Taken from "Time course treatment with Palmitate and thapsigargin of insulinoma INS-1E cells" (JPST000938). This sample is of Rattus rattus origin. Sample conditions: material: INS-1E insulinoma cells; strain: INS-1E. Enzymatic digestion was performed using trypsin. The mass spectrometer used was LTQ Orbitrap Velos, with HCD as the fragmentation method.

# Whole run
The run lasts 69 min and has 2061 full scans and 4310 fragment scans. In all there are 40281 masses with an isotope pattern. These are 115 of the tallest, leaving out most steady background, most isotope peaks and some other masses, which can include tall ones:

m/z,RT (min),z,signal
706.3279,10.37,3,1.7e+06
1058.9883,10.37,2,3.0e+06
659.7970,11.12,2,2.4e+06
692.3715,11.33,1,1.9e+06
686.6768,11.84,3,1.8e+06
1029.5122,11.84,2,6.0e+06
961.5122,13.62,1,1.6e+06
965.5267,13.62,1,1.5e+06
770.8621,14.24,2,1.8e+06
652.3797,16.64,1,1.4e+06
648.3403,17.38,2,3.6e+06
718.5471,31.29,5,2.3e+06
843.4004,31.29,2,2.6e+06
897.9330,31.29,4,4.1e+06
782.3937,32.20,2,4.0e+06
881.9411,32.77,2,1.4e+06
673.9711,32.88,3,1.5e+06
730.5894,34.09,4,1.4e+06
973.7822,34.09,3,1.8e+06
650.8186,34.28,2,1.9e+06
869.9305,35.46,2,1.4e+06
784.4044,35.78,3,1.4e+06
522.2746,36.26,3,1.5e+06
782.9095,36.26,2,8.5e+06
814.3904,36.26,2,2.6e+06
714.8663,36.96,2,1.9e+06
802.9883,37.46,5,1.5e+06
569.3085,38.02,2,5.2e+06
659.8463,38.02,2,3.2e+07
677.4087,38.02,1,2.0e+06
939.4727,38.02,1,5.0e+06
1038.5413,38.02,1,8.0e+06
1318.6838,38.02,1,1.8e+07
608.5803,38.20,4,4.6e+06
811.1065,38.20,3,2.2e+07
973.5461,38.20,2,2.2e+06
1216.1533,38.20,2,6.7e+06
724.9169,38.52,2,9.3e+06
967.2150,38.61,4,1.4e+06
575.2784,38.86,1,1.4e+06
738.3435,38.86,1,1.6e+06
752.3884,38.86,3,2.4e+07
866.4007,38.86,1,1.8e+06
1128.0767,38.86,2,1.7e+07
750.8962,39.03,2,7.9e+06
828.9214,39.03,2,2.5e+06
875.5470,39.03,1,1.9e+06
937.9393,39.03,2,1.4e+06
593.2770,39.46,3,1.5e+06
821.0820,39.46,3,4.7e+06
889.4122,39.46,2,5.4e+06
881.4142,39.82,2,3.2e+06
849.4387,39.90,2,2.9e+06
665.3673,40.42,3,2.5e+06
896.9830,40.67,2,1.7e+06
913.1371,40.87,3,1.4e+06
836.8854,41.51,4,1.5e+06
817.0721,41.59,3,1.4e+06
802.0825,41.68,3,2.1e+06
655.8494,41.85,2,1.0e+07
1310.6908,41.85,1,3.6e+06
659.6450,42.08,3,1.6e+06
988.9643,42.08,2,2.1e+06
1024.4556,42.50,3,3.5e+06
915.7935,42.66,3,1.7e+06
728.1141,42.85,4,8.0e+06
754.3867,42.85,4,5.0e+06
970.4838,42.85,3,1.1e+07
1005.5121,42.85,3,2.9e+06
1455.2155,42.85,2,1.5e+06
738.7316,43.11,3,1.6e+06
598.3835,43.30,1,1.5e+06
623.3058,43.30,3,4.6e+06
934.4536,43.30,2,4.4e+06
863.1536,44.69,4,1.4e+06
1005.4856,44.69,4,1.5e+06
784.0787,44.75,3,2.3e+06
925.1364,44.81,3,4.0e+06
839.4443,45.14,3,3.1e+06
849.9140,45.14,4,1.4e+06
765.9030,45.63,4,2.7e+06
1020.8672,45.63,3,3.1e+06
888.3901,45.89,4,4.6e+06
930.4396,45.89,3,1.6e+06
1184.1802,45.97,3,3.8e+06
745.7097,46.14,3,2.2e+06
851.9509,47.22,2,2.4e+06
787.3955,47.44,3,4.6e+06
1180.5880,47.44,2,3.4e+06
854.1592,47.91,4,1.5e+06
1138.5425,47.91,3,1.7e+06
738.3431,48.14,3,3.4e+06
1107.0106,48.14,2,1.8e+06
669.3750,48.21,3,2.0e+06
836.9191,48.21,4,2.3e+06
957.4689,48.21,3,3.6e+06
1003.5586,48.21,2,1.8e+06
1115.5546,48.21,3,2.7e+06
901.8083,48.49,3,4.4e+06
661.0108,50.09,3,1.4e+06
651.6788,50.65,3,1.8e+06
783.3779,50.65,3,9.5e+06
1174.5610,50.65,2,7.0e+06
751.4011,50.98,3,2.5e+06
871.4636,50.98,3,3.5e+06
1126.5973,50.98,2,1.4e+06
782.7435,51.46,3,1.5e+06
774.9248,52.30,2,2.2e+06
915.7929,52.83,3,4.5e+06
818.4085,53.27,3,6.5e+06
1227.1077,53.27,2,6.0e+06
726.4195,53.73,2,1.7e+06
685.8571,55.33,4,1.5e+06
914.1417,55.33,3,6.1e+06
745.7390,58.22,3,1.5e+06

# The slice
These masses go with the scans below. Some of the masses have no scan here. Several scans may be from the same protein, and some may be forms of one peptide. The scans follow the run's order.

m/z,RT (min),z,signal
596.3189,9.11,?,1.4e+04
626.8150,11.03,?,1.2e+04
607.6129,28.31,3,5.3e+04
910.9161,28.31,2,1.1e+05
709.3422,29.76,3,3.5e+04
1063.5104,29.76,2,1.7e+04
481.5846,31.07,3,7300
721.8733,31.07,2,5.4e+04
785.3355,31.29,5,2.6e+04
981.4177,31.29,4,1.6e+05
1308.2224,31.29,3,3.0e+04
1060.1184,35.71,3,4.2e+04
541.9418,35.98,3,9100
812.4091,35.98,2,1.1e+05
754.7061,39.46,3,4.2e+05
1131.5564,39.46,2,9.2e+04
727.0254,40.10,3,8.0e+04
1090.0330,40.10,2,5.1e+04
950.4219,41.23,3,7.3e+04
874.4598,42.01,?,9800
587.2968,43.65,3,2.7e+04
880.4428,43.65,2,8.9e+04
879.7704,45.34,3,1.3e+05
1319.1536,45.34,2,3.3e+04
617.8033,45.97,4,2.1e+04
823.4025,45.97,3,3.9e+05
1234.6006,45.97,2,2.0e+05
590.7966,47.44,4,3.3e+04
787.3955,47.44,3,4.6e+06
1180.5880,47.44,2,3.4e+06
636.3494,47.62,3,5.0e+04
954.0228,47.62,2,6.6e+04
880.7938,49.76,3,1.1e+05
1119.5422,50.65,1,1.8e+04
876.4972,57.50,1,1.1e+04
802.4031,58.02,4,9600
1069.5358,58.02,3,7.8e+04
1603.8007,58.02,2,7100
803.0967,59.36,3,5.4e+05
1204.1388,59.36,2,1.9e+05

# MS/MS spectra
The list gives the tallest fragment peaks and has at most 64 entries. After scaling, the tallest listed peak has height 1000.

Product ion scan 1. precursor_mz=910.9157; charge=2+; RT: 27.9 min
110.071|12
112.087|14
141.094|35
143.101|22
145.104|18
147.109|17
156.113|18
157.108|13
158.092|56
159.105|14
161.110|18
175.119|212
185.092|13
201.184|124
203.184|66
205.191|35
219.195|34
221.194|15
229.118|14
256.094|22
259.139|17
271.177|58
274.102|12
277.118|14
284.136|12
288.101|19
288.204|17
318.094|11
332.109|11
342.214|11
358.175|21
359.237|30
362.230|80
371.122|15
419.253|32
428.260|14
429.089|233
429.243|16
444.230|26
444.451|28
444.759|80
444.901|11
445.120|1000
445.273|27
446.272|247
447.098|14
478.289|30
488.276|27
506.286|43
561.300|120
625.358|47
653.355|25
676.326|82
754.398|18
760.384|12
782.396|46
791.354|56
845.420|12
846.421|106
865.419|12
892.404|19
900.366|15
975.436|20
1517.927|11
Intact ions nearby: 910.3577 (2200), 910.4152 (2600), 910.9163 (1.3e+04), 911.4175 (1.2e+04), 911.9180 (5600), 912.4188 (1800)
Candidate peptides:
- [+304.2054]-GGSFEM[+15.9949]TDDDSAIR	99%
Source protein: ATP-dependent RNA helicase DHX30 (Dhx30, Q5BJS0, Rattus norvegicus)
Fragment annotation: 175.119 [y1]; 288.204 [y2]; 359.237 [y3]; 446.272 [y4]; 561.300 [y5]; 676.326 [y6]; 791.354 [y7]; 892.404 [y8]; 362.230 [b1]; 419.253 [b2]; 506.286 [b3]; 653.355 [b4]; 782.396 [b5]; 157.108 [y1-18]; 158.092 [y1-17]; 271.177 [y2-17]; 342.214 [y3-17]; 428.260 [y4-18]; 429.243 [y4-17]; 975.436 [y9-64]; 488.276 [b3-18]; 478.289 [a3]; 625.358 [a4]; 754.398 [a5]; 256.094 [internal DSA-18]; 274.102 [internal DSA]; 318.094 [internal DDS]; 332.109 [internal TDD]; 112.087 [Imm-R-17]

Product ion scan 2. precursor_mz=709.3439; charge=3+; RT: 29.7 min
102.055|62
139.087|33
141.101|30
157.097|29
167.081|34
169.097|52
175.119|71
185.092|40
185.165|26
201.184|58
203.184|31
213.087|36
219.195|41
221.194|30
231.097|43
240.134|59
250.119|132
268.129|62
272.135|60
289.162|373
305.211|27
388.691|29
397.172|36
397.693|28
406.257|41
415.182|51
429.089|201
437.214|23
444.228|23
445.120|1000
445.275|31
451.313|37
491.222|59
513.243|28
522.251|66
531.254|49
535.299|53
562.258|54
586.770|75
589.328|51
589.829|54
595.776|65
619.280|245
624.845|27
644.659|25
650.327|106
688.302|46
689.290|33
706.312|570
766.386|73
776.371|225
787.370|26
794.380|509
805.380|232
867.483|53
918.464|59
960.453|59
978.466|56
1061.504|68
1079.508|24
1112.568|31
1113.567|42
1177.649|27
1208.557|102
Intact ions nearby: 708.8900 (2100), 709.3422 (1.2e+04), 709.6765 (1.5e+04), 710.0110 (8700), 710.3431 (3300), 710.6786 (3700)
Candidate peptides:
- [+304.2054]-TEDGSPSTELVSGASDNR	99%
Source protein: Elongator complex protein 2 (Elp2, Q496Z0, Rattus norvegicus)
Fragment annotation: 175.119 [y1]; 289.162 [y2]; 491.222 [y4]; 562.258 [y5]; 619.280 [y6]; 706.312 [y7]; 805.380 [y8]; 918.464 [y9]; 406.257 [b1]; 535.299 [b2]; 650.327 [b3]; 794.380 [b5]; 978.466 [b7]; 1079.508 [b8]; 1208.557 [b9]; 272.135 [y2-17]; 688.302 [y7-18]; 689.290 [y7-17]; 787.370 [y8-18]; 776.371 [b5-18]; 960.453 [b7-18]; 1061.504 [b8-18]; 766.386 [a5]; 157.097 [internal SP-28]; 167.081 [internal SP-18]; 185.092 [internal SP]; 213.087 [internal TE-18]; 231.097 [internal TE]; 415.182 [internal PSTE]; 102.055 [Imm-E]; 305.211 [whole tag]

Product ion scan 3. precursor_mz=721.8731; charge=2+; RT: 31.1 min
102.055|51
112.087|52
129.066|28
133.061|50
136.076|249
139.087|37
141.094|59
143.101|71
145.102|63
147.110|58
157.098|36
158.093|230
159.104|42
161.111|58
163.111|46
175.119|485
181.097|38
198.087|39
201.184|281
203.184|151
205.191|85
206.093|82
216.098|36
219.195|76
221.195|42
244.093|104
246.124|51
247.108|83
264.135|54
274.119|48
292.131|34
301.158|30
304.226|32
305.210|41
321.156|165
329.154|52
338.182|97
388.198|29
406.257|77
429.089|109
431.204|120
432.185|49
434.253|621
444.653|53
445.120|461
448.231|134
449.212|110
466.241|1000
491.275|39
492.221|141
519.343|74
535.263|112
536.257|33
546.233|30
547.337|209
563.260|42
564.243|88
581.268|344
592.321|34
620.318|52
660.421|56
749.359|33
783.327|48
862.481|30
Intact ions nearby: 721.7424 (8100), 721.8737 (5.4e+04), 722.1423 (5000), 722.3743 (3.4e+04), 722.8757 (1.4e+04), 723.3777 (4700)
Candidate peptides:
- [+304.2054]-ELISDN[+0.9840]QYR	99%
Source protein: DNA replication licensing factor MCM3 (Mcm3, D3ZFP4, Rattus norvegicus)
Fragment annotation: 175.119 [y1]; 338.182 [y2]; 466.241 [y3]; 581.268 [y4]; 783.327 [y6]; 434.253 [b1]; 547.337 [b2]; 660.421 [b3]; 862.481 [b5]; 158.093 [y1-17]; 321.156 [y2-17]; 448.231 [y3-18]; 449.212 [y3-17]; 563.260 [y4-18]; 564.243 [y4-17]; 406.257 [a1]; 519.343 [a2]; 216.098 [internal N[+0.9840]Q-28]; 244.093 [internal N[+0.9840]Q]; 264.135 [internal QY-28]; 292.131 [internal QY]; 102.055 [Imm-E]; 112.087 [Imm-R-17]; 136.076 [Imm-Y]; 305.210 [whole tag]

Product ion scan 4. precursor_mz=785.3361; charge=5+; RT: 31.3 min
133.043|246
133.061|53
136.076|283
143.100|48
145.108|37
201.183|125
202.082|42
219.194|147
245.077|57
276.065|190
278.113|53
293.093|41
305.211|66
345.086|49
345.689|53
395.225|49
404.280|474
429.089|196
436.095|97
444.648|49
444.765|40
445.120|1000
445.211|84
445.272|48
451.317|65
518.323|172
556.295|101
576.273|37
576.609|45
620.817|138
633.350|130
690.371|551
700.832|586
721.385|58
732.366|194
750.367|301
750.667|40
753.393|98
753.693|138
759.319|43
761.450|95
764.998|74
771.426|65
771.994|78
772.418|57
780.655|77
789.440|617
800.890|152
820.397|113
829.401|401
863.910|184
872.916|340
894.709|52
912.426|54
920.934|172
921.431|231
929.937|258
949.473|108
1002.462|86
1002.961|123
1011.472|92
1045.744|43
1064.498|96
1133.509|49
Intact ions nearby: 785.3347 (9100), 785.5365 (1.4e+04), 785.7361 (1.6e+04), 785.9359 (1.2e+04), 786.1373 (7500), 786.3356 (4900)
Candidate peptides:
- [+304.2054]-VNDGVC[+57.0215]DC[+57.0215]C[+57.0215]DGTDEYNSGTVC[+57.0215]ENTC[+57.0215]REK[+304.2054]	99%
Source protein: Glucosidase 2 subunit beta (Prkcsh, F7EM53, Rattus norvegicus)
Fragment annotation: 451.317 [y1]; 556.295 [y6^2]; 620.817 [y7^2]; 700.832 [y8^2]; 750.367 [y9^2]; 800.890 [y10^2]; 829.401 [y11^2]; 872.916 [y12^2]; 929.937 [y13^2]; 1011.472 [y14^2]; 1133.509 [y16^2]; 404.280 [b1]; 518.323 [b2]; 633.350 [b3]; 690.371 [b4]; 789.440 [b5]; 949.473 [b6]; 1064.498 [b7]; 820.397 [y11-18^2]; 863.910 [y12-18^2]; 920.934 [y13-18^2]; 921.431 [y13-17^2]; 1002.462 [y14-18^2]; 1002.961 [y14-17^2]; 771.426 [b5-18]; 772.418 [b5-17]; 761.450 [a5]; 202.082 [internal NS]; 245.077 [internal DE]; 276.065 [internal C[+57.0215]D]; 278.113 [internal YN]; 436.095 [internal C[+57.0215]DC[+57.0215]]; 133.043 [Imm-C(cam)]; 136.076 [Imm-Y]; 305.211 [whole tag]

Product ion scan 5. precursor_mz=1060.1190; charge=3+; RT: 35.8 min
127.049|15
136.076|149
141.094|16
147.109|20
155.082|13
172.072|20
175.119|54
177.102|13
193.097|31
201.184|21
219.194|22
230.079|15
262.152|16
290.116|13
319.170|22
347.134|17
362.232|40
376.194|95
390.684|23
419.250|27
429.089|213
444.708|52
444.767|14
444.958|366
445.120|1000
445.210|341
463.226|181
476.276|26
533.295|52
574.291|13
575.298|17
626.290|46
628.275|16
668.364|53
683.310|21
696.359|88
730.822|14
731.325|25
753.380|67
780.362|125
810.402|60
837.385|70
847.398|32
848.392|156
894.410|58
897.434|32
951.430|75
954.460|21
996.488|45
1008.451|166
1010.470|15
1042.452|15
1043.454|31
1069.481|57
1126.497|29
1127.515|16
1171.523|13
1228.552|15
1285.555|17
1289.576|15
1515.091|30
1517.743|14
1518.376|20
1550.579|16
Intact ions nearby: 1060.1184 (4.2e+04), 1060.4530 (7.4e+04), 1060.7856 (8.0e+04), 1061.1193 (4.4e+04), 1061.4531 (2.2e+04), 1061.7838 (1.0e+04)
Candidate peptides:
- [+304.2054]-GGGGYGGSGDGYNGFGNDGGYGGGGPGYSGGSR	99%
Source protein: Heterogeneous nuclear ribonucleoprotein A1 (Hnrnpa1, A6KD00, Rattus norvegicus)
Fragment annotation: 175.119 [y1]; 262.152 [y2]; 319.170 [y3]; 376.194 [y4]; 463.226 [y5]; 626.290 [y6]; 683.310 [y7]; 780.362 [y8]; 390.684 [y8^2]; 837.385 [y9]; 894.410 [y10]; 951.430 [y11]; 1008.451 [y12]; 1171.523 [y13]; 1228.552 [y14]; 1285.555 [y15]; 362.232 [b1]; 419.250 [b2]; 476.276 [b3]; 533.295 [b4]; 696.359 [b5]; 753.380 [b6]; 810.402 [b7]; 897.434 [b8]; 954.460 [b9]; 1069.481 [b10]; 1126.497 [b11]; 1289.576 [b12]; 445.210 [y5-18]; 668.364 [a5]; 155.082 [internal GP]; 172.072 [internal NG]; 230.079 [internal ND]; 136.076 [Imm-Y]; 1127.515 [b11+i]

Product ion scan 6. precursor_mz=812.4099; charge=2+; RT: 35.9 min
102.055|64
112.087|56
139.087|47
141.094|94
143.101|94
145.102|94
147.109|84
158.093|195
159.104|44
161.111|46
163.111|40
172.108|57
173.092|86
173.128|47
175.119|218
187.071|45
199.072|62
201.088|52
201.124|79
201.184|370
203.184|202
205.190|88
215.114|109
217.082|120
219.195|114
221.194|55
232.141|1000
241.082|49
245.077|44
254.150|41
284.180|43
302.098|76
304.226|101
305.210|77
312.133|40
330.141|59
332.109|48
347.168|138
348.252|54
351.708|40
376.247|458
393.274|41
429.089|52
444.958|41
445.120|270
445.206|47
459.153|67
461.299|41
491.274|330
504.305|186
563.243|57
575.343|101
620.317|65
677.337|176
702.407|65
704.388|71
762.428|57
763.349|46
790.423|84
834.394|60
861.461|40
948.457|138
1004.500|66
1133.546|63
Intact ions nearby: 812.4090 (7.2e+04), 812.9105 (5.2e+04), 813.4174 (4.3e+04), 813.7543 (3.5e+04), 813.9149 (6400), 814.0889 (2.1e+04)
Candidate peptides:
- [+304.2054]-ADEGLASLSEDGR	99%
Source protein: Gamma-secretase subunit APH-1 (Aph1a, A0ABK0KYA7, Rattus norvegicus)
Fragment annotation: 175.119 [y1]; 232.141 [y2]; 347.168 [y3]; 563.243 [y5]; 763.349 [y7]; 834.394 [y8]; 1004.500 [y10]; 1133.546 [y11]; 376.247 [b1]; 491.274 [b2]; 620.317 [b3]; 677.337 [b4]; 790.423 [b5]; 861.461 [b6]; 158.093 [y1-17]; 215.114 [y2-17]; 330.141 [y3-17]; 348.252 [a1]; 762.428 [a5]; 173.128 [internal SL-28]; 187.071 [internal EG]; 199.072 [internal SE-18]; 201.124 [internal SL]; 217.082 [internal SE]; 245.077 [internal DE]; 302.098 [internal DEG]; 332.109 [internal SED]; 102.055 [Imm-E]; 112.087 [Imm-R-17]; 305.210 [whole tag]

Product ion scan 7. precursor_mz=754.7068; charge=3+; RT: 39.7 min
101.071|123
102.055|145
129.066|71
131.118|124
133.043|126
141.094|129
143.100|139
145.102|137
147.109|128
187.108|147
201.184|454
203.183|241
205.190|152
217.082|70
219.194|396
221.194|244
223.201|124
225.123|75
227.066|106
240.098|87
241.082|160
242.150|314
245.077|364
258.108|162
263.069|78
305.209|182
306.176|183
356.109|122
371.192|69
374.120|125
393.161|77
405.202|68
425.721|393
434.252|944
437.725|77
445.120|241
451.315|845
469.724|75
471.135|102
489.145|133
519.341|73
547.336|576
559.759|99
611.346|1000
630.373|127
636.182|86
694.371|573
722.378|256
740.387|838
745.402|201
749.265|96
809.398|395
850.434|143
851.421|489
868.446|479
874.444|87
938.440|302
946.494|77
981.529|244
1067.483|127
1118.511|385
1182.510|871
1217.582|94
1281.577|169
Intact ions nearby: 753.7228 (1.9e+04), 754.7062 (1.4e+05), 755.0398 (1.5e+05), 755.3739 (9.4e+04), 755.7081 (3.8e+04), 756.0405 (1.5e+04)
Candidate peptides:
- [+304.2054]-ELM[+15.9949]DEEDVLQEC[+57.0215]K[+304.2054]	99%
Source protein: Protein phosphatase 6, regulatory subunit 3 (Ppp6r3, A0ABK0LZ23, Rattus norvegicus)
Fragment annotation: 451.315 [y1]; 611.346 [y2]; 306.176 [y2^2]; 740.387 [y3]; 868.446 [y4]; 981.529 [y5]; 434.252 [b1]; 547.336 [b2]; 694.371 [b3]; 809.398 [b4]; 938.440 [b5]; 1067.483 [b6]; 1182.510 [b7]; 1281.577 [b8]; 722.378 [y3-18]; 850.434 [y4-18]; 851.421 [y4-17]; 425.721 [y4-18^2]; 630.373 [b3-64]; 745.402 [b4-64]; 874.444 [b5-64]; 1118.511 [b7-64]; 1217.582 [b8-64]; 519.341 [a2]; 217.082 [internal DE-28]; 227.066 [internal DE-18]; 240.098 [internal QE-18]; 242.150 [internal LQ]; 245.077 [internal DE]; 258.108 [internal QE]; 263.069 [internal M[+15.9949]D]; 356.109 [internal DEE-18]; 371.192 [internal LQE]; 374.120 [internal DEE]; 489.145 [internal DEED]; 101.071 [Imm-Q]; 102.055 [Imm-E]; 133.043 [Imm-C(cam)]; 305.209 [whole tag]

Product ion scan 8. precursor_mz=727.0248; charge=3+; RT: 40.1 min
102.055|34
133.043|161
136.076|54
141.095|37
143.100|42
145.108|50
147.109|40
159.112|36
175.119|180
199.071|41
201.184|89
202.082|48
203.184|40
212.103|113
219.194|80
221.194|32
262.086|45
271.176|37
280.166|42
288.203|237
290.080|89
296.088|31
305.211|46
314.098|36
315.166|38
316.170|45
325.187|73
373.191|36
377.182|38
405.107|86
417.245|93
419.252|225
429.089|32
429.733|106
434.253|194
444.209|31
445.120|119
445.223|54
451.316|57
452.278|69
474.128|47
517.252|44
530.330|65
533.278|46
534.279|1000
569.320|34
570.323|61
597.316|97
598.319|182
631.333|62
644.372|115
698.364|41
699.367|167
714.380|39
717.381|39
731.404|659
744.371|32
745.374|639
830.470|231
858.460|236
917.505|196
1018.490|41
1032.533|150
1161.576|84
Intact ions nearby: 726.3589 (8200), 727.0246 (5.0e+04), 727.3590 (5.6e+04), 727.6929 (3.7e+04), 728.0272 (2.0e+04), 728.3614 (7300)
Candidate peptides:
- [+304.2054]-NDPNLC[+57.0215]EDSVSNLELR	99%
Source protein: Kinetochore associated 1 (Kntc1, A0A8I6G9X6, Rattus norvegicus)
Fragment annotation: 175.119 [y1]; 288.203 [y2]; 417.245 [y3]; 530.330 [y4]; 644.372 [y5]; 731.404 [y6]; 830.470 [y7]; 917.505 [y8]; 1032.533 [y9]; 1161.576 [y10]; 419.252 [b1]; 534.279 [b2]; 631.333 [b3]; 745.374 [b4]; 858.460 [b5]; 1018.490 [b6]; 271.176 [y2-17]; 714.380 [y6-17]; 517.252 [b2-17]; 717.381 [a4]; 202.082 [internal SN]; 212.103 [internal PN]; 262.086 [internal C[+57.0215]E-28]; 290.080 [internal C[+57.0215]E]; 315.166 [internal SNL]; 325.187 [internal PNL]; 405.107 [internal C[+57.0215]ED]; 444.209 [internal SNLE]; 102.055 [Imm-E]; 133.043 [Imm-C(cam)]; 305.211 [whole tag]

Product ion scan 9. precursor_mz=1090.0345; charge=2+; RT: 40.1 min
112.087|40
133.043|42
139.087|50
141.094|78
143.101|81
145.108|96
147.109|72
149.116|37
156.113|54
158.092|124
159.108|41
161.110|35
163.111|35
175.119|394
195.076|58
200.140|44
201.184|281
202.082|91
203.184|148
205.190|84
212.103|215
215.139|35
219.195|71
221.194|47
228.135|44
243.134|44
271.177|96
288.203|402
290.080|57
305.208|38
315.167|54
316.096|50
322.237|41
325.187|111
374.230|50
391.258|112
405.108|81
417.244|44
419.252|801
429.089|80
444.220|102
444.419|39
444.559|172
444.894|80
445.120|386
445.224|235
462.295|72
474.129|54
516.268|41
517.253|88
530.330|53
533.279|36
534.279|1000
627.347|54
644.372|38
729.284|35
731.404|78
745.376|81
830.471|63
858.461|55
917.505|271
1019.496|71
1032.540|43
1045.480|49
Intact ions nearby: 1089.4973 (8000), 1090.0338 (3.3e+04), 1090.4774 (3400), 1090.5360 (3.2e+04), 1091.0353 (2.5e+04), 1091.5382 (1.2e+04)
The same neutral mass as scan 8, in a different charge state and at about the same time. The peaks in common include that scan's y2, y3, y4, y5, y6, y7, y8 and y9.
Candidate peptides:
- [+304.2054]-NDPNLC[+57.0215]EDSVSNLELR	99%
Source protein: Kinetochore associated 1 (Kntc1, A0A8I6G9X6, Rattus norvegicus)
Fragment annotation: 175.119 [y1]; 288.203 [y2]; 417.244 [y3]; 530.330 [y4]; 644.372 [y5]; 731.404 [y6]; 830.471 [y7]; 917.505 [y8]; 1032.540 [y9]; 419.252 [b1]; 534.279 [b2]; 745.376 [b4]; 858.461 [b5]; 158.092 [y1-17]; 271.177 [y2-17]; 627.347 [y5-17]; 516.268 [b2-18]; 517.253 [b2-17]; 391.258 [a1]; 200.140 [internal NL-28]; 202.082 [internal SN]; 212.103 [internal PN]; 215.139 [internal LE-28]; 228.135 [internal NL]; 243.134 [internal LE]; 290.080 [internal C[+57.0215]E]; 315.167 [internal SNL]; 325.187 [internal PNL]; 405.108 [internal C[+57.0215]ED]; 729.284 [internal PNLC[+57.0215]ED]; 112.087 [Imm-R-17]; 133.043 [Imm-C(cam)]; 305.208 [whole tag]

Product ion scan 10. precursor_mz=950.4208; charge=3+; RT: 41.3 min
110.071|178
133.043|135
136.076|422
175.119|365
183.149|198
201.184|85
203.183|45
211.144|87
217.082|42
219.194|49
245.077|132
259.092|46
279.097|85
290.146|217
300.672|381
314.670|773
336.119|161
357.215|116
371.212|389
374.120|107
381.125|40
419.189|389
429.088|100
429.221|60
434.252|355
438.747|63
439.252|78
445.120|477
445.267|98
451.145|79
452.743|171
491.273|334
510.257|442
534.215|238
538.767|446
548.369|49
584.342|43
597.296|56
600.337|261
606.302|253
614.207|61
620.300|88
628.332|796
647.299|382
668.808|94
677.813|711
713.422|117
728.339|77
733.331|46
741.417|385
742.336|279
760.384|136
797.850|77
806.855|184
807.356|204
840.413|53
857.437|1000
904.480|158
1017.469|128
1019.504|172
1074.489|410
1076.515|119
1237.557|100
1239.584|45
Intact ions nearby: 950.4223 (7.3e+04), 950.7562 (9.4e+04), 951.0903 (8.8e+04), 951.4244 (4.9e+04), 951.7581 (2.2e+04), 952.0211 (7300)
Candidate peptides:
- [+304.2054]-EGHLYDGYDEEYGC[+57.0215]PILDEDR	99%
Source protein: Adenylate kinase isoenzyme 6 (Ak6, Q5EB68, Rattus norvegicus)
Fragment annotation: 175.119 [y1]; 290.146 [y2]; 419.189 [y3]; 534.215 [y4]; 647.299 [y5]; 760.384 [y6]; 857.437 [y7]; 429.221 [y7^2]; 1017.469 [y8]; 1074.489 [y9]; 1237.557 [y10]; 434.252 [b1]; 491.273 [b2]; 628.332 [b3]; 314.670 [b3^2]; 741.417 [b4]; 371.212 [b4^2]; 904.480 [b5]; 452.743 [b5^2]; 1019.504 [b6]; 510.257 [b6^2]; 1076.515 [b7]; 538.767 [b7^2]; 1239.584 [b8]; 620.300 [b8^2]; 677.813 [b9^2]; 742.336 [b10^2]; 806.855 [b11^2]; 259.092 [y4-17^2]; 840.413 [y7-17]; 668.808 [b9-18^2]; 733.331 [b10-18^2]; 797.850 [b11-18^2]; 600.337 [a3]; 713.422 [a4]; 183.149 [internal PI-28]; 211.144 [internal PI]; 217.082 [internal DE-28]; 245.077 [internal DE]; 279.097 [internal YD]; 336.119 [internal YDG]; 374.120 [internal DEE]; 381.125 [internal YGC[+57.0215]]; 439.252 [internal PILD]; 451.145 [internal DGYD]; 110.071 [Imm-H]; 133.043 [Imm-C(cam)]; 136.076 [Imm-Y]; 807.356 [b11^2+i]

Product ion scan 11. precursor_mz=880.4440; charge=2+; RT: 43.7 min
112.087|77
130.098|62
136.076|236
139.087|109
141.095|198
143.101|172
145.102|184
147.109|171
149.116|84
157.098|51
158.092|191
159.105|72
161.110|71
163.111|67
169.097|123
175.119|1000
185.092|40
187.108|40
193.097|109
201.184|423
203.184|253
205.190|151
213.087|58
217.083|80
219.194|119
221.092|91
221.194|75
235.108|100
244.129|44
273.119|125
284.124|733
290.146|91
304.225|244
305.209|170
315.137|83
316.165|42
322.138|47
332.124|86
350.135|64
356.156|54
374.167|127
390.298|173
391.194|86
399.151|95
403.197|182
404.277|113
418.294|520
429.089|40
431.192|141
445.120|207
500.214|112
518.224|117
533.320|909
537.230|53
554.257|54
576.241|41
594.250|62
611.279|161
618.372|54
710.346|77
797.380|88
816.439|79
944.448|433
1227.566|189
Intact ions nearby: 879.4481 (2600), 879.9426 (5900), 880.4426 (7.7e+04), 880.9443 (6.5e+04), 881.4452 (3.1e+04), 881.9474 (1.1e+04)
Candidate peptides:
- [+304.2054]-LDPADFSVGYTDR	99%
Source protein: Leukocyte receptor cluster member 9 (Leng9, A0A8I5ZW03, Rattus norvegicus)
Fragment annotation: 175.119 [y1]; 290.146 [y2]; 391.194 [y3]; 554.257 [y4]; 611.279 [y5]; 710.346 [y6]; 797.380 [y7]; 944.448 [y8]; 1227.566 [y11]; 418.294 [b1]; 533.320 [b2]; 816.439 [b5]; 158.092 [y1-17]; 273.119 [y2-17]; 374.167 [y3-17]; 537.230 [y4-17]; 594.250 [y5-17]; 390.298 [a1]; 157.098 [internal VG]; 169.097 [internal PA]; 185.092 [internal DP-28]; 187.108 [internal SV]; 193.097 [internal GY-28]; 213.087 [internal DP]; 217.083 [internal TD]; 221.092 [internal GY]; 235.108 [internal FS]; 244.129 [internal SVG]; 284.124 [internal DPA]; 322.138 [internal GYT]; 332.124 [internal DFS-18]; 350.135 [internal DFS]; 399.151 [internal DPAD]; 431.192 [internal PADF]; 518.224 [internal PADFS]; 112.087 [Imm-R-17]; 136.076 [Imm-Y]; 305.209 [whole tag]

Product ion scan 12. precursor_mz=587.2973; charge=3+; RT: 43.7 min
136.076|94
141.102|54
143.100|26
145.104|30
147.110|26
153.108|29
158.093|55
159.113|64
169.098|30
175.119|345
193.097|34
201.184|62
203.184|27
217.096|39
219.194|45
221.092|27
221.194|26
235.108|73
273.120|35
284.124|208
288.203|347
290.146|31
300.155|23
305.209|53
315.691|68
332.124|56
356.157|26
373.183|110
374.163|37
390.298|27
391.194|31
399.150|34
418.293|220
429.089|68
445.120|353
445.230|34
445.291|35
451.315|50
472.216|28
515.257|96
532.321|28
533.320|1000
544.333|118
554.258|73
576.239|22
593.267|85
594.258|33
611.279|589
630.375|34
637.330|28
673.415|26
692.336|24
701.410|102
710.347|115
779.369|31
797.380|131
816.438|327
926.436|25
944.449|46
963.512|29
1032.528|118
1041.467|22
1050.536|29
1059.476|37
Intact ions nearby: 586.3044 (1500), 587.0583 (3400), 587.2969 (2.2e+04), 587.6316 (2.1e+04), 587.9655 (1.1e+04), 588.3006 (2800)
Same neutral mass as scan 11, in a different charge state and at about the same time. Recurring here: scan 11's y1, y2, y3, y4, y5, y6, y7 and y8.
Candidate peptides:
- [+304.2054]-LDPADFSVGYTDR	99%
Source protein: Leukocyte receptor cluster member 9 (Leng9, A0A8I5ZW03, Rattus norvegicus)
Fragment annotation: 175.119 [y1]; 290.146 [y2]; 391.194 [y3]; 554.258 [y4]; 611.279 [y5]; 710.347 [y6]; 797.380 [y7]; 944.449 [y8]; 1059.476 [y9]; 418.293 [b1]; 533.320 [b2]; 630.375 [b3]; 701.410 [b4]; 816.438 [b5]; 963.512 [b6]; 1050.536 [b7]; 158.093 [y1-17]; 273.120 [y2-17]; 373.183 [y3-18]; 374.163 [y3-17]; 593.267 [y5-18]; 594.258 [y5-17]; 692.336 [y6-18]; 779.369 [y7-18]; 926.436 [y8-18]; 1041.467 [y9-18]; 1032.528 [b7-18]; 390.298 [a1]; 673.415 [a4]; 141.102 [internal PA-28]; 169.098 [internal PA]; 193.097 [internal GY-28]; 217.096 [internal FS-18]; 221.092 [internal GY]; 235.108 [internal FS]; 284.124 [internal DPA]; 399.150 [internal DPAD]; 136.076 [Imm-Y]; 305.209 [whole tag]

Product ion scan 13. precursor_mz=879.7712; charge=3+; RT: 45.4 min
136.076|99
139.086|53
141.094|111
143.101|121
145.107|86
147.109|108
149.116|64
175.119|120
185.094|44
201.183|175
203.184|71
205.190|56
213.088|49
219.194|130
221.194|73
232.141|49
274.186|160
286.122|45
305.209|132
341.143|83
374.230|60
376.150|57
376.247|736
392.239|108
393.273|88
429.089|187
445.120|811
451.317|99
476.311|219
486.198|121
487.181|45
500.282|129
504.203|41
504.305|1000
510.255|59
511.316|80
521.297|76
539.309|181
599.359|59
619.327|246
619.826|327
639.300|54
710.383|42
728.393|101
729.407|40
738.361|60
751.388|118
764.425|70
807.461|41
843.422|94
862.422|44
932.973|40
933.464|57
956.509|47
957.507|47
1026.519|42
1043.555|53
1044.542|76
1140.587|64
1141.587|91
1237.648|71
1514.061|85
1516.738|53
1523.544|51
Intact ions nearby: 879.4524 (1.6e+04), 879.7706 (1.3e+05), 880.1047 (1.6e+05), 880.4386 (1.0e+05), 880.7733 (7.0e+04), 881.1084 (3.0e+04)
Candidate peptides:
- [+304.2054]-SFPDQFSTGEPPSLDEVPEVR	99%
Source protein: Carboxypeptidase D (Cpd, Q9JHW1, Rattus norvegicus)
Fragment annotation: 175.119 [y1]; 274.186 [y2]; 500.282 [y4]; 599.359 [y5]; 728.393 [y6]; 843.422 [y7]; 956.509 [y8]; 1043.555 [y9]; 1140.587 [y10]; 1237.648 [y11]; 619.327 [y11^2]; 392.239 [b1]; 539.309 [b2]; 751.388 [b4]; 1026.519 [b6]; 710.383 [y6-18]; 521.297 [b2-18]; 862.422 [b5-17]; 511.316 [a2]; 341.143 [internal PDQ]; 510.255 [internal PPSLD]; 639.300 [internal PPSLDE]; 305.209 [whole tag]; 619.826 [y11^2+i]; 729.407 [y6+i]; 957.507 [y8+i]

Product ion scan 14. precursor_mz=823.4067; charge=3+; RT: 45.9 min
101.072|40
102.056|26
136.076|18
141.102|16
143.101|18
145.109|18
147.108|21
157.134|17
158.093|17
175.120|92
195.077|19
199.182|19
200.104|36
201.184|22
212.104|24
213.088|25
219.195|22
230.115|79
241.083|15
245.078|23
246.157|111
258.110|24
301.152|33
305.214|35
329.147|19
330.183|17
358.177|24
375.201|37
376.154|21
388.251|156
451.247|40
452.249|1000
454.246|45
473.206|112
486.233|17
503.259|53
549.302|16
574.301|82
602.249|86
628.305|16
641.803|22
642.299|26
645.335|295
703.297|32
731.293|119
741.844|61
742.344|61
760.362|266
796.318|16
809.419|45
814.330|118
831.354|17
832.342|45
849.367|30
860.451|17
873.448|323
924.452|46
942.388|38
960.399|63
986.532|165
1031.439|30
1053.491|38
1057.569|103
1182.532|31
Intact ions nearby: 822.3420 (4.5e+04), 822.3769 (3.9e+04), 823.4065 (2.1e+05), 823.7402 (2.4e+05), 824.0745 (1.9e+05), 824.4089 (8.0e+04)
Candidate peptides:
- [+304.2054]-M[+15.9949]PPYDEETQAIIDAAQEAR	90%
Source protein: Glucosidase 2 subunit beta (Prkcsh, F7EM53, Rattus norvegicus)
Fragment annotation: 175.120 [y1]; 246.157 [y2]; 375.201 [y3]; 503.259 [y4]; 574.301 [y5]; 645.335 [y6]; 760.362 [y7]; 873.448 [y8]; 986.532 [y9]; 1057.569 [y10]; 452.249 [b1]; 549.302 [b2]; 809.419 [b4]; 924.452 [b5]; 1053.491 [b6]; 1182.532 [b7]; 158.093 [y1-17]; 358.177 [y3-17]; 486.233 [y4-17]; 628.305 [y6-17]; 742.344 [y7-18]; 860.451 [b5-64]; 200.104 [internal QA]; 212.104 [internal TQ-18]; 230.115 [internal TQ]; 245.078 [internal DE]; 258.110 [internal QE]; 301.152 [internal TQA]; 329.147 [internal AQE]; 376.154 [internal PYD]; 473.206 [internal PPYD]; 602.249 [internal PPYDE]; 731.293 [internal PPYDEE]; 101.072 [Imm-Q]; 102.056 [Imm-E]; 136.076 [Imm-Y]; 305.214 [whole tag]

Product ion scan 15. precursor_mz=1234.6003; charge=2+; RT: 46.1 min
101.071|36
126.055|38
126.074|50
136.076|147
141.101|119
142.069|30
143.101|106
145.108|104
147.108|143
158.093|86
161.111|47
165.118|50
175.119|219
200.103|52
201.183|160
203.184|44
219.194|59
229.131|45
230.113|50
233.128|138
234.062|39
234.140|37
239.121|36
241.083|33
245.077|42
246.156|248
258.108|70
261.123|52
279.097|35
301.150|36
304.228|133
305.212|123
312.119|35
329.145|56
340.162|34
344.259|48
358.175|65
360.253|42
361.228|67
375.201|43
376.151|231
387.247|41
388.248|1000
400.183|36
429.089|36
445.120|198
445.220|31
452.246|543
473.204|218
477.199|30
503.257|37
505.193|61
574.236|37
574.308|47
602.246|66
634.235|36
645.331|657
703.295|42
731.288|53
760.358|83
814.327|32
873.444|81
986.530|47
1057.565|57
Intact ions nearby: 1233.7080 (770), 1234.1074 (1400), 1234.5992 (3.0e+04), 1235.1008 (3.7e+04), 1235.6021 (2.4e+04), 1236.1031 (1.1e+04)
The same neutral mass as scan 14, in a different charge state and at about the same time. Recurring here: scan 14's y2, y3, y4, y6, y7, y8, y9 and y10.
Candidate peptides:
- [+304.2054]-M[+15.9949]PPYDEETQAIIDAAQEAR	99%
Source protein: Glucosidase 2 subunit beta (Prkcsh, F7EM53, Rattus norvegicus)
Fragment annotation: 175.119 [y1]; 246.156 [y2]; 375.201 [y3]; 503.257 [y4]; 645.331 [y6]; 760.358 [y7]; 873.444 [y8]; 986.530 [y9]; 1057.565 [y10]; 452.246 [b1]; 158.093 [y1-17]; 229.131 [y2-17]; 358.175 [y3-17]; 258.108 [internal DAA]; 301.150 [internal TQA]; 329.145 [internal AQE]; 376.151 [internal PYD]; 400.183 [internal AAQE]; 473.204 [internal PPYD]; 505.193 [internal PYDE]; 602.246 [internal PPYDE]; 634.235 [internal PYDEE]; 731.288 [internal PPYDEE]; 101.071 [Imm-Q]; 136.076 [Imm-Y]; 305.212 [whole tag]

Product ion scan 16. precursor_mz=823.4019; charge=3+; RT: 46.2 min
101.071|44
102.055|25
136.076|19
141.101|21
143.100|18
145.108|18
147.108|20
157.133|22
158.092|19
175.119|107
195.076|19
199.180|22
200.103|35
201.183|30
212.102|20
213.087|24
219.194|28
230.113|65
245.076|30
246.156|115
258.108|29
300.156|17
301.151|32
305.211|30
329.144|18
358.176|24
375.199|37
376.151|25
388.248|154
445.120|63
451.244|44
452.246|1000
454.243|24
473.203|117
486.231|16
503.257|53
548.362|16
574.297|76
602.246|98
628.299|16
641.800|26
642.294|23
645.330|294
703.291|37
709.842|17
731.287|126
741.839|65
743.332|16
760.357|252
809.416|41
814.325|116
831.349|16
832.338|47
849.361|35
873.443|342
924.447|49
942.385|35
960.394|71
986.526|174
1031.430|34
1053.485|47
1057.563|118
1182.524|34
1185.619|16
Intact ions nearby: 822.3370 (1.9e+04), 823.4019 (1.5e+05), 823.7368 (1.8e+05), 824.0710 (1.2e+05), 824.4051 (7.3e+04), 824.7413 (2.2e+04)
The same neutral mass as scan 15, in a different charge state and at about the same time. Recurring here: scan 15's y2, y3, y4, y6, y7, y8, y9 and y10.
Candidate peptides:
- [+304.2054]-M[+15.9949]PPYDEETQAIIDAAQEAR	99%
Source protein: Glucosidase 2 subunit beta (Prkcsh, F7EM53, Rattus norvegicus)
Fragment annotation: 175.119 [y1]; 246.156 [y2]; 375.199 [y3]; 503.257 [y4]; 574.297 [y5]; 645.330 [y6]; 760.357 [y7]; 873.443 [y8]; 986.526 [y9]; 1057.563 [y10]; 1185.619 [y11]; 452.246 [b1]; 809.416 [b4]; 924.447 [b5]; 1053.485 [b6]; 1182.524 [b7]; 158.092 [y1-17]; 486.231 [y4-17]; 628.299 [y6-17]; 743.332 [y7-17]; 200.103 [internal QA]; 212.102 [internal TQ-18]; 230.113 [internal TQ]; 245.076 [internal DE]; 258.108 [internal QE]; 300.156 [internal IDA]; 301.151 [internal TQA]; 329.144 [internal AQE]; 358.176 [internal PPY]; 376.151 [internal PYD]; 473.203 [internal PPYD]; 602.246 [internal PPYDE]; 731.287 [internal PPYDEE]; 101.071 [Imm-Q]; 102.055 [Imm-E]; 136.076 [Imm-Y]; 305.211 [whole tag]

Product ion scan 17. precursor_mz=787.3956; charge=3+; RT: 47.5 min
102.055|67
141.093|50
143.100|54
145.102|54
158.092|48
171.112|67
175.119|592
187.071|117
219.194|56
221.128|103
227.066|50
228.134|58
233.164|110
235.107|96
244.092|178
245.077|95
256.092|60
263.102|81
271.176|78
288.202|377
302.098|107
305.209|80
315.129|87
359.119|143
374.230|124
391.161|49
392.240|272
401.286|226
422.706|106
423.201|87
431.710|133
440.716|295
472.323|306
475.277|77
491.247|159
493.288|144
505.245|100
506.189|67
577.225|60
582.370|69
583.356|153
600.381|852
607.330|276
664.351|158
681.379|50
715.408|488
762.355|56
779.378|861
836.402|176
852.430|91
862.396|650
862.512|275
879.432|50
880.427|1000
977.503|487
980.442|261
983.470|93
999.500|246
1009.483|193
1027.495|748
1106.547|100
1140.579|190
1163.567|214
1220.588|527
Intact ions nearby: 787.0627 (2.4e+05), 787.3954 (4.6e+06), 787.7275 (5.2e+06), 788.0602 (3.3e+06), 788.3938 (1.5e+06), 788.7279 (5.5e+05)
Candidate peptides:
- [+304.2054]-STNGDTFLGGEDFDQALLR	99%
Source protein: Stress-70 protein, mitochondrial (Hspa9, P48721, Rattus norvegicus)
Fragment annotation: 175.119 [y1]; 288.202 [y2]; 401.286 [y3]; 472.323 [y4]; 600.381 [y5]; 715.408 [y6]; 977.503 [y8]; 1106.547 [y9]; 1163.567 [y10]; 1220.588 [y11]; 392.240 [b1]; 493.288 [b2]; 607.330 [b3]; 664.351 [b4]; 779.378 [b5]; 880.427 [b6]; 1027.495 [b7]; 1140.579 [b8]; 158.092 [y1-17]; 271.176 [y2-17]; 583.356 [y5-17]; 475.277 [b2-18]; 762.355 [b5-17]; 1009.483 [b7-18]; 852.430 [a6]; 999.500 [a7]; 171.112 [internal LG]; 187.071 [internal GE]; 227.066 [internal ED-18]; 228.134 [internal LGG]; 235.107 [internal DF-28]; 244.092 [internal DQ]; 245.077 [internal ED]; 263.102 [internal DF]; 302.098 [internal GED]; 315.129 [internal DQA]; 359.119 [internal GGED]; 391.161 [internal FDQ]; 506.189 [internal DFDQ]; 102.055 [Imm-E]; 305.209 [whole tag]

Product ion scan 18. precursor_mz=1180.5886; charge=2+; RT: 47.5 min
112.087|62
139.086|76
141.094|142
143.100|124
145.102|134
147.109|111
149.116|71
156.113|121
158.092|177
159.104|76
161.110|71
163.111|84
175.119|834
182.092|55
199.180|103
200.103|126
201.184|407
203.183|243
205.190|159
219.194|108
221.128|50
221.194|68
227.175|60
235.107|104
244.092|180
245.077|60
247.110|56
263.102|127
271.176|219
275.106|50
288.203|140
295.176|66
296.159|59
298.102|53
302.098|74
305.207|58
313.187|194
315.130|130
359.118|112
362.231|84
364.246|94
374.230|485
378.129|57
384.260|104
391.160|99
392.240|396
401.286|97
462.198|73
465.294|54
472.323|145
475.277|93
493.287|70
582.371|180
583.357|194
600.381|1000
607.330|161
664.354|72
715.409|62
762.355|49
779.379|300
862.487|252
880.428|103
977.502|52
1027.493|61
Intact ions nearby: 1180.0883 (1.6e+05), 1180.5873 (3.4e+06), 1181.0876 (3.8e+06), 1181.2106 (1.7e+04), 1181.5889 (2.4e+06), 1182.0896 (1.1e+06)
The same neutral mass as scan 17, in a different charge state and at about the same time. Recurring here: scan 17's b7, y1, y2, y3, y4, y5, y6 and y8.
Candidate peptides:
- [+304.2054]-STNGDTFLGGEDFDQALLR	99%
Source protein: Stress-70 protein, mitochondrial (Hspa9, P48721, Rattus norvegicus)
Fragment annotation: 175.119 [y1]; 288.203 [y2]; 401.286 [y3]; 472.323 [y4]; 600.381 [y5]; 715.409 [y6]; 977.502 [y8]; 392.240 [b1]; 493.287 [b2]; 607.330 [b3]; 664.354 [b4]; 779.379 [b5]; 880.428 [b6]; 1027.493 [b7]; 158.092 [y1-17]; 271.176 [y2-17]; 384.260 [y3-17]; 583.357 [y5-17]; 475.277 [b2-18]; 762.355 [b5-17]; 364.246 [a1]; 465.294 [a2]; 199.180 [internal LL-28]; 200.103 [internal QA]; 227.175 [internal LL]; 235.107 [internal DF-28]; 244.092 [internal DQ]; 245.077 [internal ED]; 263.102 [internal DF]; 302.098 [internal GED]; 313.187 [internal QAL]; 315.130 [internal DQA]; 359.118 [internal GGED]; 378.129 [internal DFD]; 391.160 [internal FDQ]; 462.198 [internal FDQA]; 112.087 [Imm-R-17]; 305.207 [whole tag]

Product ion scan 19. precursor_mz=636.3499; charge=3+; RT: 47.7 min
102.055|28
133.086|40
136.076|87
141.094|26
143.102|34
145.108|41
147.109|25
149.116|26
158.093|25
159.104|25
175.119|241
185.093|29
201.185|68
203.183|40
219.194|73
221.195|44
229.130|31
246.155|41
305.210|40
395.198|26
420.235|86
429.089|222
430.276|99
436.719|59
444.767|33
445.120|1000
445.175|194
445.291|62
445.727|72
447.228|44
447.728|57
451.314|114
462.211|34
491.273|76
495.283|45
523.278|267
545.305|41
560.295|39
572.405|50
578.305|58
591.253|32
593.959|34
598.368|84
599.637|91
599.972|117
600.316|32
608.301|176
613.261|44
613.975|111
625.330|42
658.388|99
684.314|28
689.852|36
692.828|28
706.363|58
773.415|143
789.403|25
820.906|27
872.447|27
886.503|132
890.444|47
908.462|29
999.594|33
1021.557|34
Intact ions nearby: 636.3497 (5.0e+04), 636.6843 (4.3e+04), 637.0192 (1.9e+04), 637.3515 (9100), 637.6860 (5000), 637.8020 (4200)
Candidate peptides:
- [+304.2054]-DASQTTLLDLDALAR	99%
Source protein: Ubiquitin carboxyl-terminal hydrolase 34 (Usp34, A0A8I5ZVK3, Rattus norvegicus)
Fragment annotation: 175.119 [y1]; 246.155 [y2]; 430.276 [y4]; 545.305 [y5]; 658.388 [y6]; 773.415 [y7]; 886.503 [y8]; 999.594 [y9]; 420.235 [b1]; 491.273 [b2]; 578.305 [b3]; 706.363 [b4]; 908.462 [b6]; 1021.557 [b7]; 158.093 [y1-17]; 229.130 [y2-17]; 560.295 [b3-18]; 789.403 [b5-18]; 890.444 [b6-18]; 305.210 [whole tag]

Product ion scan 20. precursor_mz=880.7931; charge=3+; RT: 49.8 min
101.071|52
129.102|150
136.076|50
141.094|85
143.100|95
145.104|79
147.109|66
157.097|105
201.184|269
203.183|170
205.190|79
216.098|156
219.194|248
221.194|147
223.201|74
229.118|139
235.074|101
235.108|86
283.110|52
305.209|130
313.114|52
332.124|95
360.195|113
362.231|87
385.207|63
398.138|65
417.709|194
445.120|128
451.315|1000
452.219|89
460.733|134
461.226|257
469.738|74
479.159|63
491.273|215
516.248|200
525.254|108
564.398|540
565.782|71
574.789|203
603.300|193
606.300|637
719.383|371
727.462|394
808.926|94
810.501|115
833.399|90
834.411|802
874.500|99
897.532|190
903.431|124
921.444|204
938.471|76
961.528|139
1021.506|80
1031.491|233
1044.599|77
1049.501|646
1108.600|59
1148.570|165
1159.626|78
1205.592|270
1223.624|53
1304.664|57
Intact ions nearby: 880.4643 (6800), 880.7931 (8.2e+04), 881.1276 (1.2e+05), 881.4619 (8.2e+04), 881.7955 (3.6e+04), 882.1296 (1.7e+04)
Candidate peptides:
- [+304.2054]-GEDLDSQVGVIDFSM[+15.9949]YLK[+304.2054]	99%
Source protein: RUN and FYVE domain containing 3 (Rufy3, A0A8I6ARF6, Rattus norvegicus)
Fragment annotation: 451.315 [y1]; 564.398 [y2]; 727.462 [y3]; 874.500 [y4]; 961.528 [y5]; 1108.600 [y6]; 1223.624 [y7]; 362.231 [b1]; 491.273 [b2]; 606.300 [b3]; 719.383 [b4]; 834.411 [b5]; 921.444 [b6]; 1049.501 [b7]; 1148.570 [b8]; 1205.592 [b9]; 1304.664 [b10]; 810.501 [y4-64]; 897.532 [y5-64]; 1044.599 [y6-64]; 1159.626 [y7-64]; 903.431 [b6-18]; 1031.491 [b7-18]; 1021.506 [a7]; 129.102 [internal VG-28]; 157.097 [internal VG]; 216.098 [internal SQ]; 229.118 [internal DL]; 235.074 [internal SM[+15.9949]]; 235.108 [internal FS]; 385.207 [internal GVID]; 398.138 [internal SM[+15.9949]Y]; 101.071 [Imm-Q]; 136.076 [Imm-Y]; 305.209 [whole tag]

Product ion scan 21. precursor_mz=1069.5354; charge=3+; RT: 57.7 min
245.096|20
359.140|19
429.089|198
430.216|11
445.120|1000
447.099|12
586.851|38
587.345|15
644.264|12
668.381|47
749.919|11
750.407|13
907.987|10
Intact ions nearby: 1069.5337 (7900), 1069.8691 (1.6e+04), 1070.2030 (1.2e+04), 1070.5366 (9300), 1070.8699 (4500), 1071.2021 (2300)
Candidate peptides:
- [+304.2054]-ILRDIEQYYSTQIDEM[+15.9949]PM[+15.9949]NVADLI	60%
- none of these	40%
Source protein: Eukaryotic initiation factor 4A-III (Eif4a3, Q3B8Q2, Rattus norvegicus), if the peptide is right
Fragment annotation: 586.851 [b7^2]; 668.381 [b8^2]; 749.919 [b9^2]; 907.987 [b12^2]; 587.345 [b7^2+i]

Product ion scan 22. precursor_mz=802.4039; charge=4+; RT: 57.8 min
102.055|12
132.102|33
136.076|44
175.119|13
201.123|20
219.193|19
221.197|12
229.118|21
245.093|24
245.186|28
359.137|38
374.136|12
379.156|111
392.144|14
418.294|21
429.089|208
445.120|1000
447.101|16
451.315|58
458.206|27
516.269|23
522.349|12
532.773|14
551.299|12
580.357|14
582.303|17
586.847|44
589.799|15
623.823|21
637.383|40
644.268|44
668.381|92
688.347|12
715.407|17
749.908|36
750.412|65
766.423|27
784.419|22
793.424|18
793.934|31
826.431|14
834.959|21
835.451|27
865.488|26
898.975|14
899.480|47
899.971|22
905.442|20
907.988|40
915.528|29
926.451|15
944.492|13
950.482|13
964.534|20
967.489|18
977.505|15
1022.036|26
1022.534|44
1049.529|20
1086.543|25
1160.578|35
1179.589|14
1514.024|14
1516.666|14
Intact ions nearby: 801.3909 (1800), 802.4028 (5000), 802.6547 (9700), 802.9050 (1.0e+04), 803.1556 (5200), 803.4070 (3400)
Candidate peptides:
- [+304.2054]-ILRDIEQYYSTQIDEM[+15.9949]PM[+15.9949]NVADLI	90%
Source protein: Eukaryotic initiation factor 4A-III (Eif4a3, Q3B8Q2, Rattus norvegicus)
Fragment annotation: 132.102 [y1]; 245.186 [y2]; 418.294 [b1]; 586.847 [b7^2]; 668.381 [b8^2]; 749.908 [b9^2]; 793.424 [b10^2]; 907.988 [b12^2]; 964.534 [b13^2]; 1022.036 [b14^2]; 1086.543 [b15^2]; 784.419 [b10-18^2]; 834.959 [b11-18^2]; 835.451 [b11-17^2]; 898.975 [b12-18^2]; 899.480 [b12-17^2]; 102.055 [Imm-E]; 136.076 [Imm-Y]; 750.412 [b9^2+i]; 793.934 [b10^2+i]; 899.971 [b12-17^2+i]; 1022.534 [b14^2+i]

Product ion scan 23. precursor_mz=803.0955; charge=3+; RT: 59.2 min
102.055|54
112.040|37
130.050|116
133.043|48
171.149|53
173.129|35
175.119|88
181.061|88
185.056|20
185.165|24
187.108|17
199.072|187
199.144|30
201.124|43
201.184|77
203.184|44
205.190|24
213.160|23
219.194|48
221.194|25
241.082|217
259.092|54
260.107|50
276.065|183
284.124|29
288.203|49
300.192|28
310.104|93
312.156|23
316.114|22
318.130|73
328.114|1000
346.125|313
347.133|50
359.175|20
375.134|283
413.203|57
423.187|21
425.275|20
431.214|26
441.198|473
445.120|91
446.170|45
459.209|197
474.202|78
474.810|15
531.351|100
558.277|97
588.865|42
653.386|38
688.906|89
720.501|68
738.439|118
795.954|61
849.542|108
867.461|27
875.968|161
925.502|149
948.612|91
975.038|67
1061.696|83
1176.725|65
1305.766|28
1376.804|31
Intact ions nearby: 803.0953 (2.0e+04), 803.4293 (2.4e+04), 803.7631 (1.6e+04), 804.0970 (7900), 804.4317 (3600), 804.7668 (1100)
Candidate peptides:
- [+42.0106]-SESLVVC[+57.0215]DVAEDLVEK[+304.2054]LR	99%
Source protein: Glia maturation factor beta (Gmfb, Q63228, Rattus norvegicus)
Fragment annotation: 175.119 [y1]; 288.203 [y2]; 720.501 [y3]; 849.542 [y4]; 425.275 [y4^2]; 948.612 [y5]; 474.810 [y5^2]; 1061.696 [y6]; 531.351 [y6^2]; 1176.725 [y7]; 588.865 [y7^2]; 1305.766 [y8]; 653.386 [y8^2]; 1376.804 [y9]; 688.906 [y9^2]; 738.439 [y10^2]; 795.954 [y11^2]; 875.968 [y12^2]; 925.502 [y13^2]; 975.038 [y14^2]; 130.050 [b1]; 259.092 [b2]; 346.125 [b3]; 459.209 [b4]; 558.277 [b5]; 867.461 [y12-17^2]; 241.082 [b2-18]; 328.114 [b3-18]; 441.198 [b4-18]; 102.055 [a1]; 318.130 [a3]; 431.214 [a4]; 171.149 [internal VV-28]; 173.129 [internal SL-28]; 185.165 [internal LV-28]; 199.144 [internal VV]; 201.124 [internal SL]; 213.160 [internal LV]; 260.107 [internal VC[+57.0215]]; 276.065 [internal C[+57.0215]D]; 300.192 [internal SLV]; 316.114 [internal AED]; 359.175 [internal VVC[+57.0215]]; 375.134 [internal VC[+57.0215]D]; 446.170 [internal C[+57.0215]DVA]; 474.202 [internal VVC[+57.0215]D]; 133.043 [Imm-C(cam)]; 347.133 [b3+i]

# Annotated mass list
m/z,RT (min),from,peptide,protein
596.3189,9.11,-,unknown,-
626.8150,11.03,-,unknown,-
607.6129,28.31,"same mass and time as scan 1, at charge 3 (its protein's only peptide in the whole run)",[+304.2054]-GGSFEM[+15.9949]TDDDSAIR,Dhx30 (rests on one peptide)
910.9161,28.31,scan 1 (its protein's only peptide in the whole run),[+304.2054]-GGSFEM[+15.9949]TDDDSAIR,Dhx30 (rests on one peptide)
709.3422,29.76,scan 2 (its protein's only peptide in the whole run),[+304.2054]-TEDGSPSTELVSGASDNR,Elp2 (rests on one peptide)
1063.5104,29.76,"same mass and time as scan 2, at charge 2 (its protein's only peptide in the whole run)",[+304.2054]-TEDGSPSTELVSGASDNR,Elp2 (rests on one peptide)
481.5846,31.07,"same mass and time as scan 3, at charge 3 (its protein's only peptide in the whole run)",[+304.2054]-ELISDN[+0.9840]QYR,Mcm3 (rests on one peptide)
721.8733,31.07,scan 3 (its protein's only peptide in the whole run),[+304.2054]-ELISDN[+0.9840]QYR,Mcm3 (rests on one peptide)
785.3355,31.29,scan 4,[+304.2054]-VNDGVC[+57.0215]DC[+57.0215]C[+57.0215]DGTDEYNSGTVC[+57.0215]ENTC[+57.0215]REK[+304.2054],Prkcsh
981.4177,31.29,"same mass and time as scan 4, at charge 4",[+304.2054]-VNDGVC[+57.0215]DC[+57.0215]C[+57.0215]DGTDEYNSGTVC[+57.0215]ENTC[+57.0215]REK[+304.2054],Prkcsh
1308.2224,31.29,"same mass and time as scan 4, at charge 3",[+304.2054]-VNDGVC[+57.0215]DC[+57.0215]C[+57.0215]DGTDEYNSGTVC[+57.0215]ENTC[+57.0215]REK[+304.2054],Prkcsh
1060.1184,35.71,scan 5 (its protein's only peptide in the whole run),[+304.2054]-GGGGYGGSGDGYNGFGNDGGYGGGGPGYSGGSR,Hnrnpa1 (rests on one peptide)
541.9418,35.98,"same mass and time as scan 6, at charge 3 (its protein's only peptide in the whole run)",[+304.2054]-ADEGLASLSEDGR,Aph1a (rests on one peptide)
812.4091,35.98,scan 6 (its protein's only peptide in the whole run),[+304.2054]-ADEGLASLSEDGR,Aph1a (rests on one peptide)
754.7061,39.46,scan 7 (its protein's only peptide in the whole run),[+304.2054]-ELM[+15.9949]DEEDVLQEC[+57.0215]K[+304.2054],Ppp6r3 (rests on one peptide)
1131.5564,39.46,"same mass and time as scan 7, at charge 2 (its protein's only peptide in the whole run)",[+304.2054]-ELM[+15.9949]DEEDVLQEC[+57.0215]K[+304.2054],Ppp6r3 (rests on one peptide)
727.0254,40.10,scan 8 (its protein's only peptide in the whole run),[+304.2054]-NDPNLC[+57.0215]EDSVSNLELR,Kntc1 (rests on one peptide)
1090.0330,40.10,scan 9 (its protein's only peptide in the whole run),[+304.2054]-NDPNLC[+57.0215]EDSVSNLELR,Kntc1 (rests on one peptide)
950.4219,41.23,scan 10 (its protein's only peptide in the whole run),[+304.2054]-EGHLYDGYDEEYGC[+57.0215]PILDEDR,Ak6 (rests on one peptide)
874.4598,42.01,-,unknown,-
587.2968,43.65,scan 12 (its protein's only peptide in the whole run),[+304.2054]-LDPADFSVGYTDR,Leng9 (rests on one peptide)
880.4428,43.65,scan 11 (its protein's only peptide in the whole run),[+304.2054]-LDPADFSVGYTDR,Leng9 (rests on one peptide)
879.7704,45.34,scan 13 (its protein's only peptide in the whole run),[+304.2054]-SFPDQFSTGEPPSLDEVPEVR,Cpd (rests on one peptide)
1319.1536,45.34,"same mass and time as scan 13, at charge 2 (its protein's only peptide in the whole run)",[+304.2054]-SFPDQFSTGEPPSLDEVPEVR,Cpd (rests on one peptide)
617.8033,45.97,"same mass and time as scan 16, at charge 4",[+304.2054]-M[+15.9949]PPYDEETQAIIDAAQEAR,Prkcsh
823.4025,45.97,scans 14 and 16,[+304.2054]-M[+15.9949]PPYDEETQAIIDAAQEAR,Prkcsh
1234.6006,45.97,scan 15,[+304.2054]-M[+15.9949]PPYDEETQAIIDAAQEAR,Prkcsh
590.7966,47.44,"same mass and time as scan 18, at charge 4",[+304.2054]-STNGDTFLGGEDFDQALLR,Hspa9
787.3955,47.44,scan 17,[+304.2054]-STNGDTFLGGEDFDQALLR,Hspa9
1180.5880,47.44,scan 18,[+304.2054]-STNGDTFLGGEDFDQALLR,Hspa9
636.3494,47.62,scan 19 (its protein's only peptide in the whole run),[+304.2054]-DASQTTLLDLDALAR,Usp34 (rests on one peptide)
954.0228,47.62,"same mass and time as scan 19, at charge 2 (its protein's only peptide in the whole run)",[+304.2054]-DASQTTLLDLDALAR,Usp34 (rests on one peptide)
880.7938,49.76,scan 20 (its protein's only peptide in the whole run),[+304.2054]-GEDLDSQVGVIDFSM[+15.9949]YLK[+304.2054],Rufy3 (rests on one peptide)
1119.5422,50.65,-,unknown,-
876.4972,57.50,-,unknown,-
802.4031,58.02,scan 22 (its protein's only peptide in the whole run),[+304.2054]-ILRDIEQYYSTQIDEM[+15.9949]PM[+15.9949]NVADLI,Eif4a3 (rests on one peptide)
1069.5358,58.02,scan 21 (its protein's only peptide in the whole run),[+304.2054]-ILRDIEQYYSTQIDEM[+15.9949]PM[+15.9949]NVADLI (uncertain),"Eif4a3, if the peptide is right (rests on one peptide)"
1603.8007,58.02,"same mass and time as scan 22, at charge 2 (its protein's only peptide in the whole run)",[+304.2054]-ILRDIEQYYSTQIDEM[+15.9949]PM[+15.9949]NVADLI,Eif4a3 (rests on one peptide)
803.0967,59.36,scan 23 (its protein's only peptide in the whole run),[+42.0106]-SESLVVC[+57.0215]DVAEDLVEK[+304.2054]LR,Gmfb (rests on one peptide)
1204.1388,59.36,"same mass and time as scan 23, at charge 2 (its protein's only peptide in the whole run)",[+42.0106]-SESLVVC[+57.0215]DVAEDLVEK[+304.2054]LR,Gmfb (rests on one peptide)

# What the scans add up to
- Scans 4, 14, 15 and 16: 2 peptides of Glucosidase 2 subunit beta (Prkcsh, F7EM53, Rattus norvegicus). These scans cover residues 91-118 and 353-371 of its 525 residues.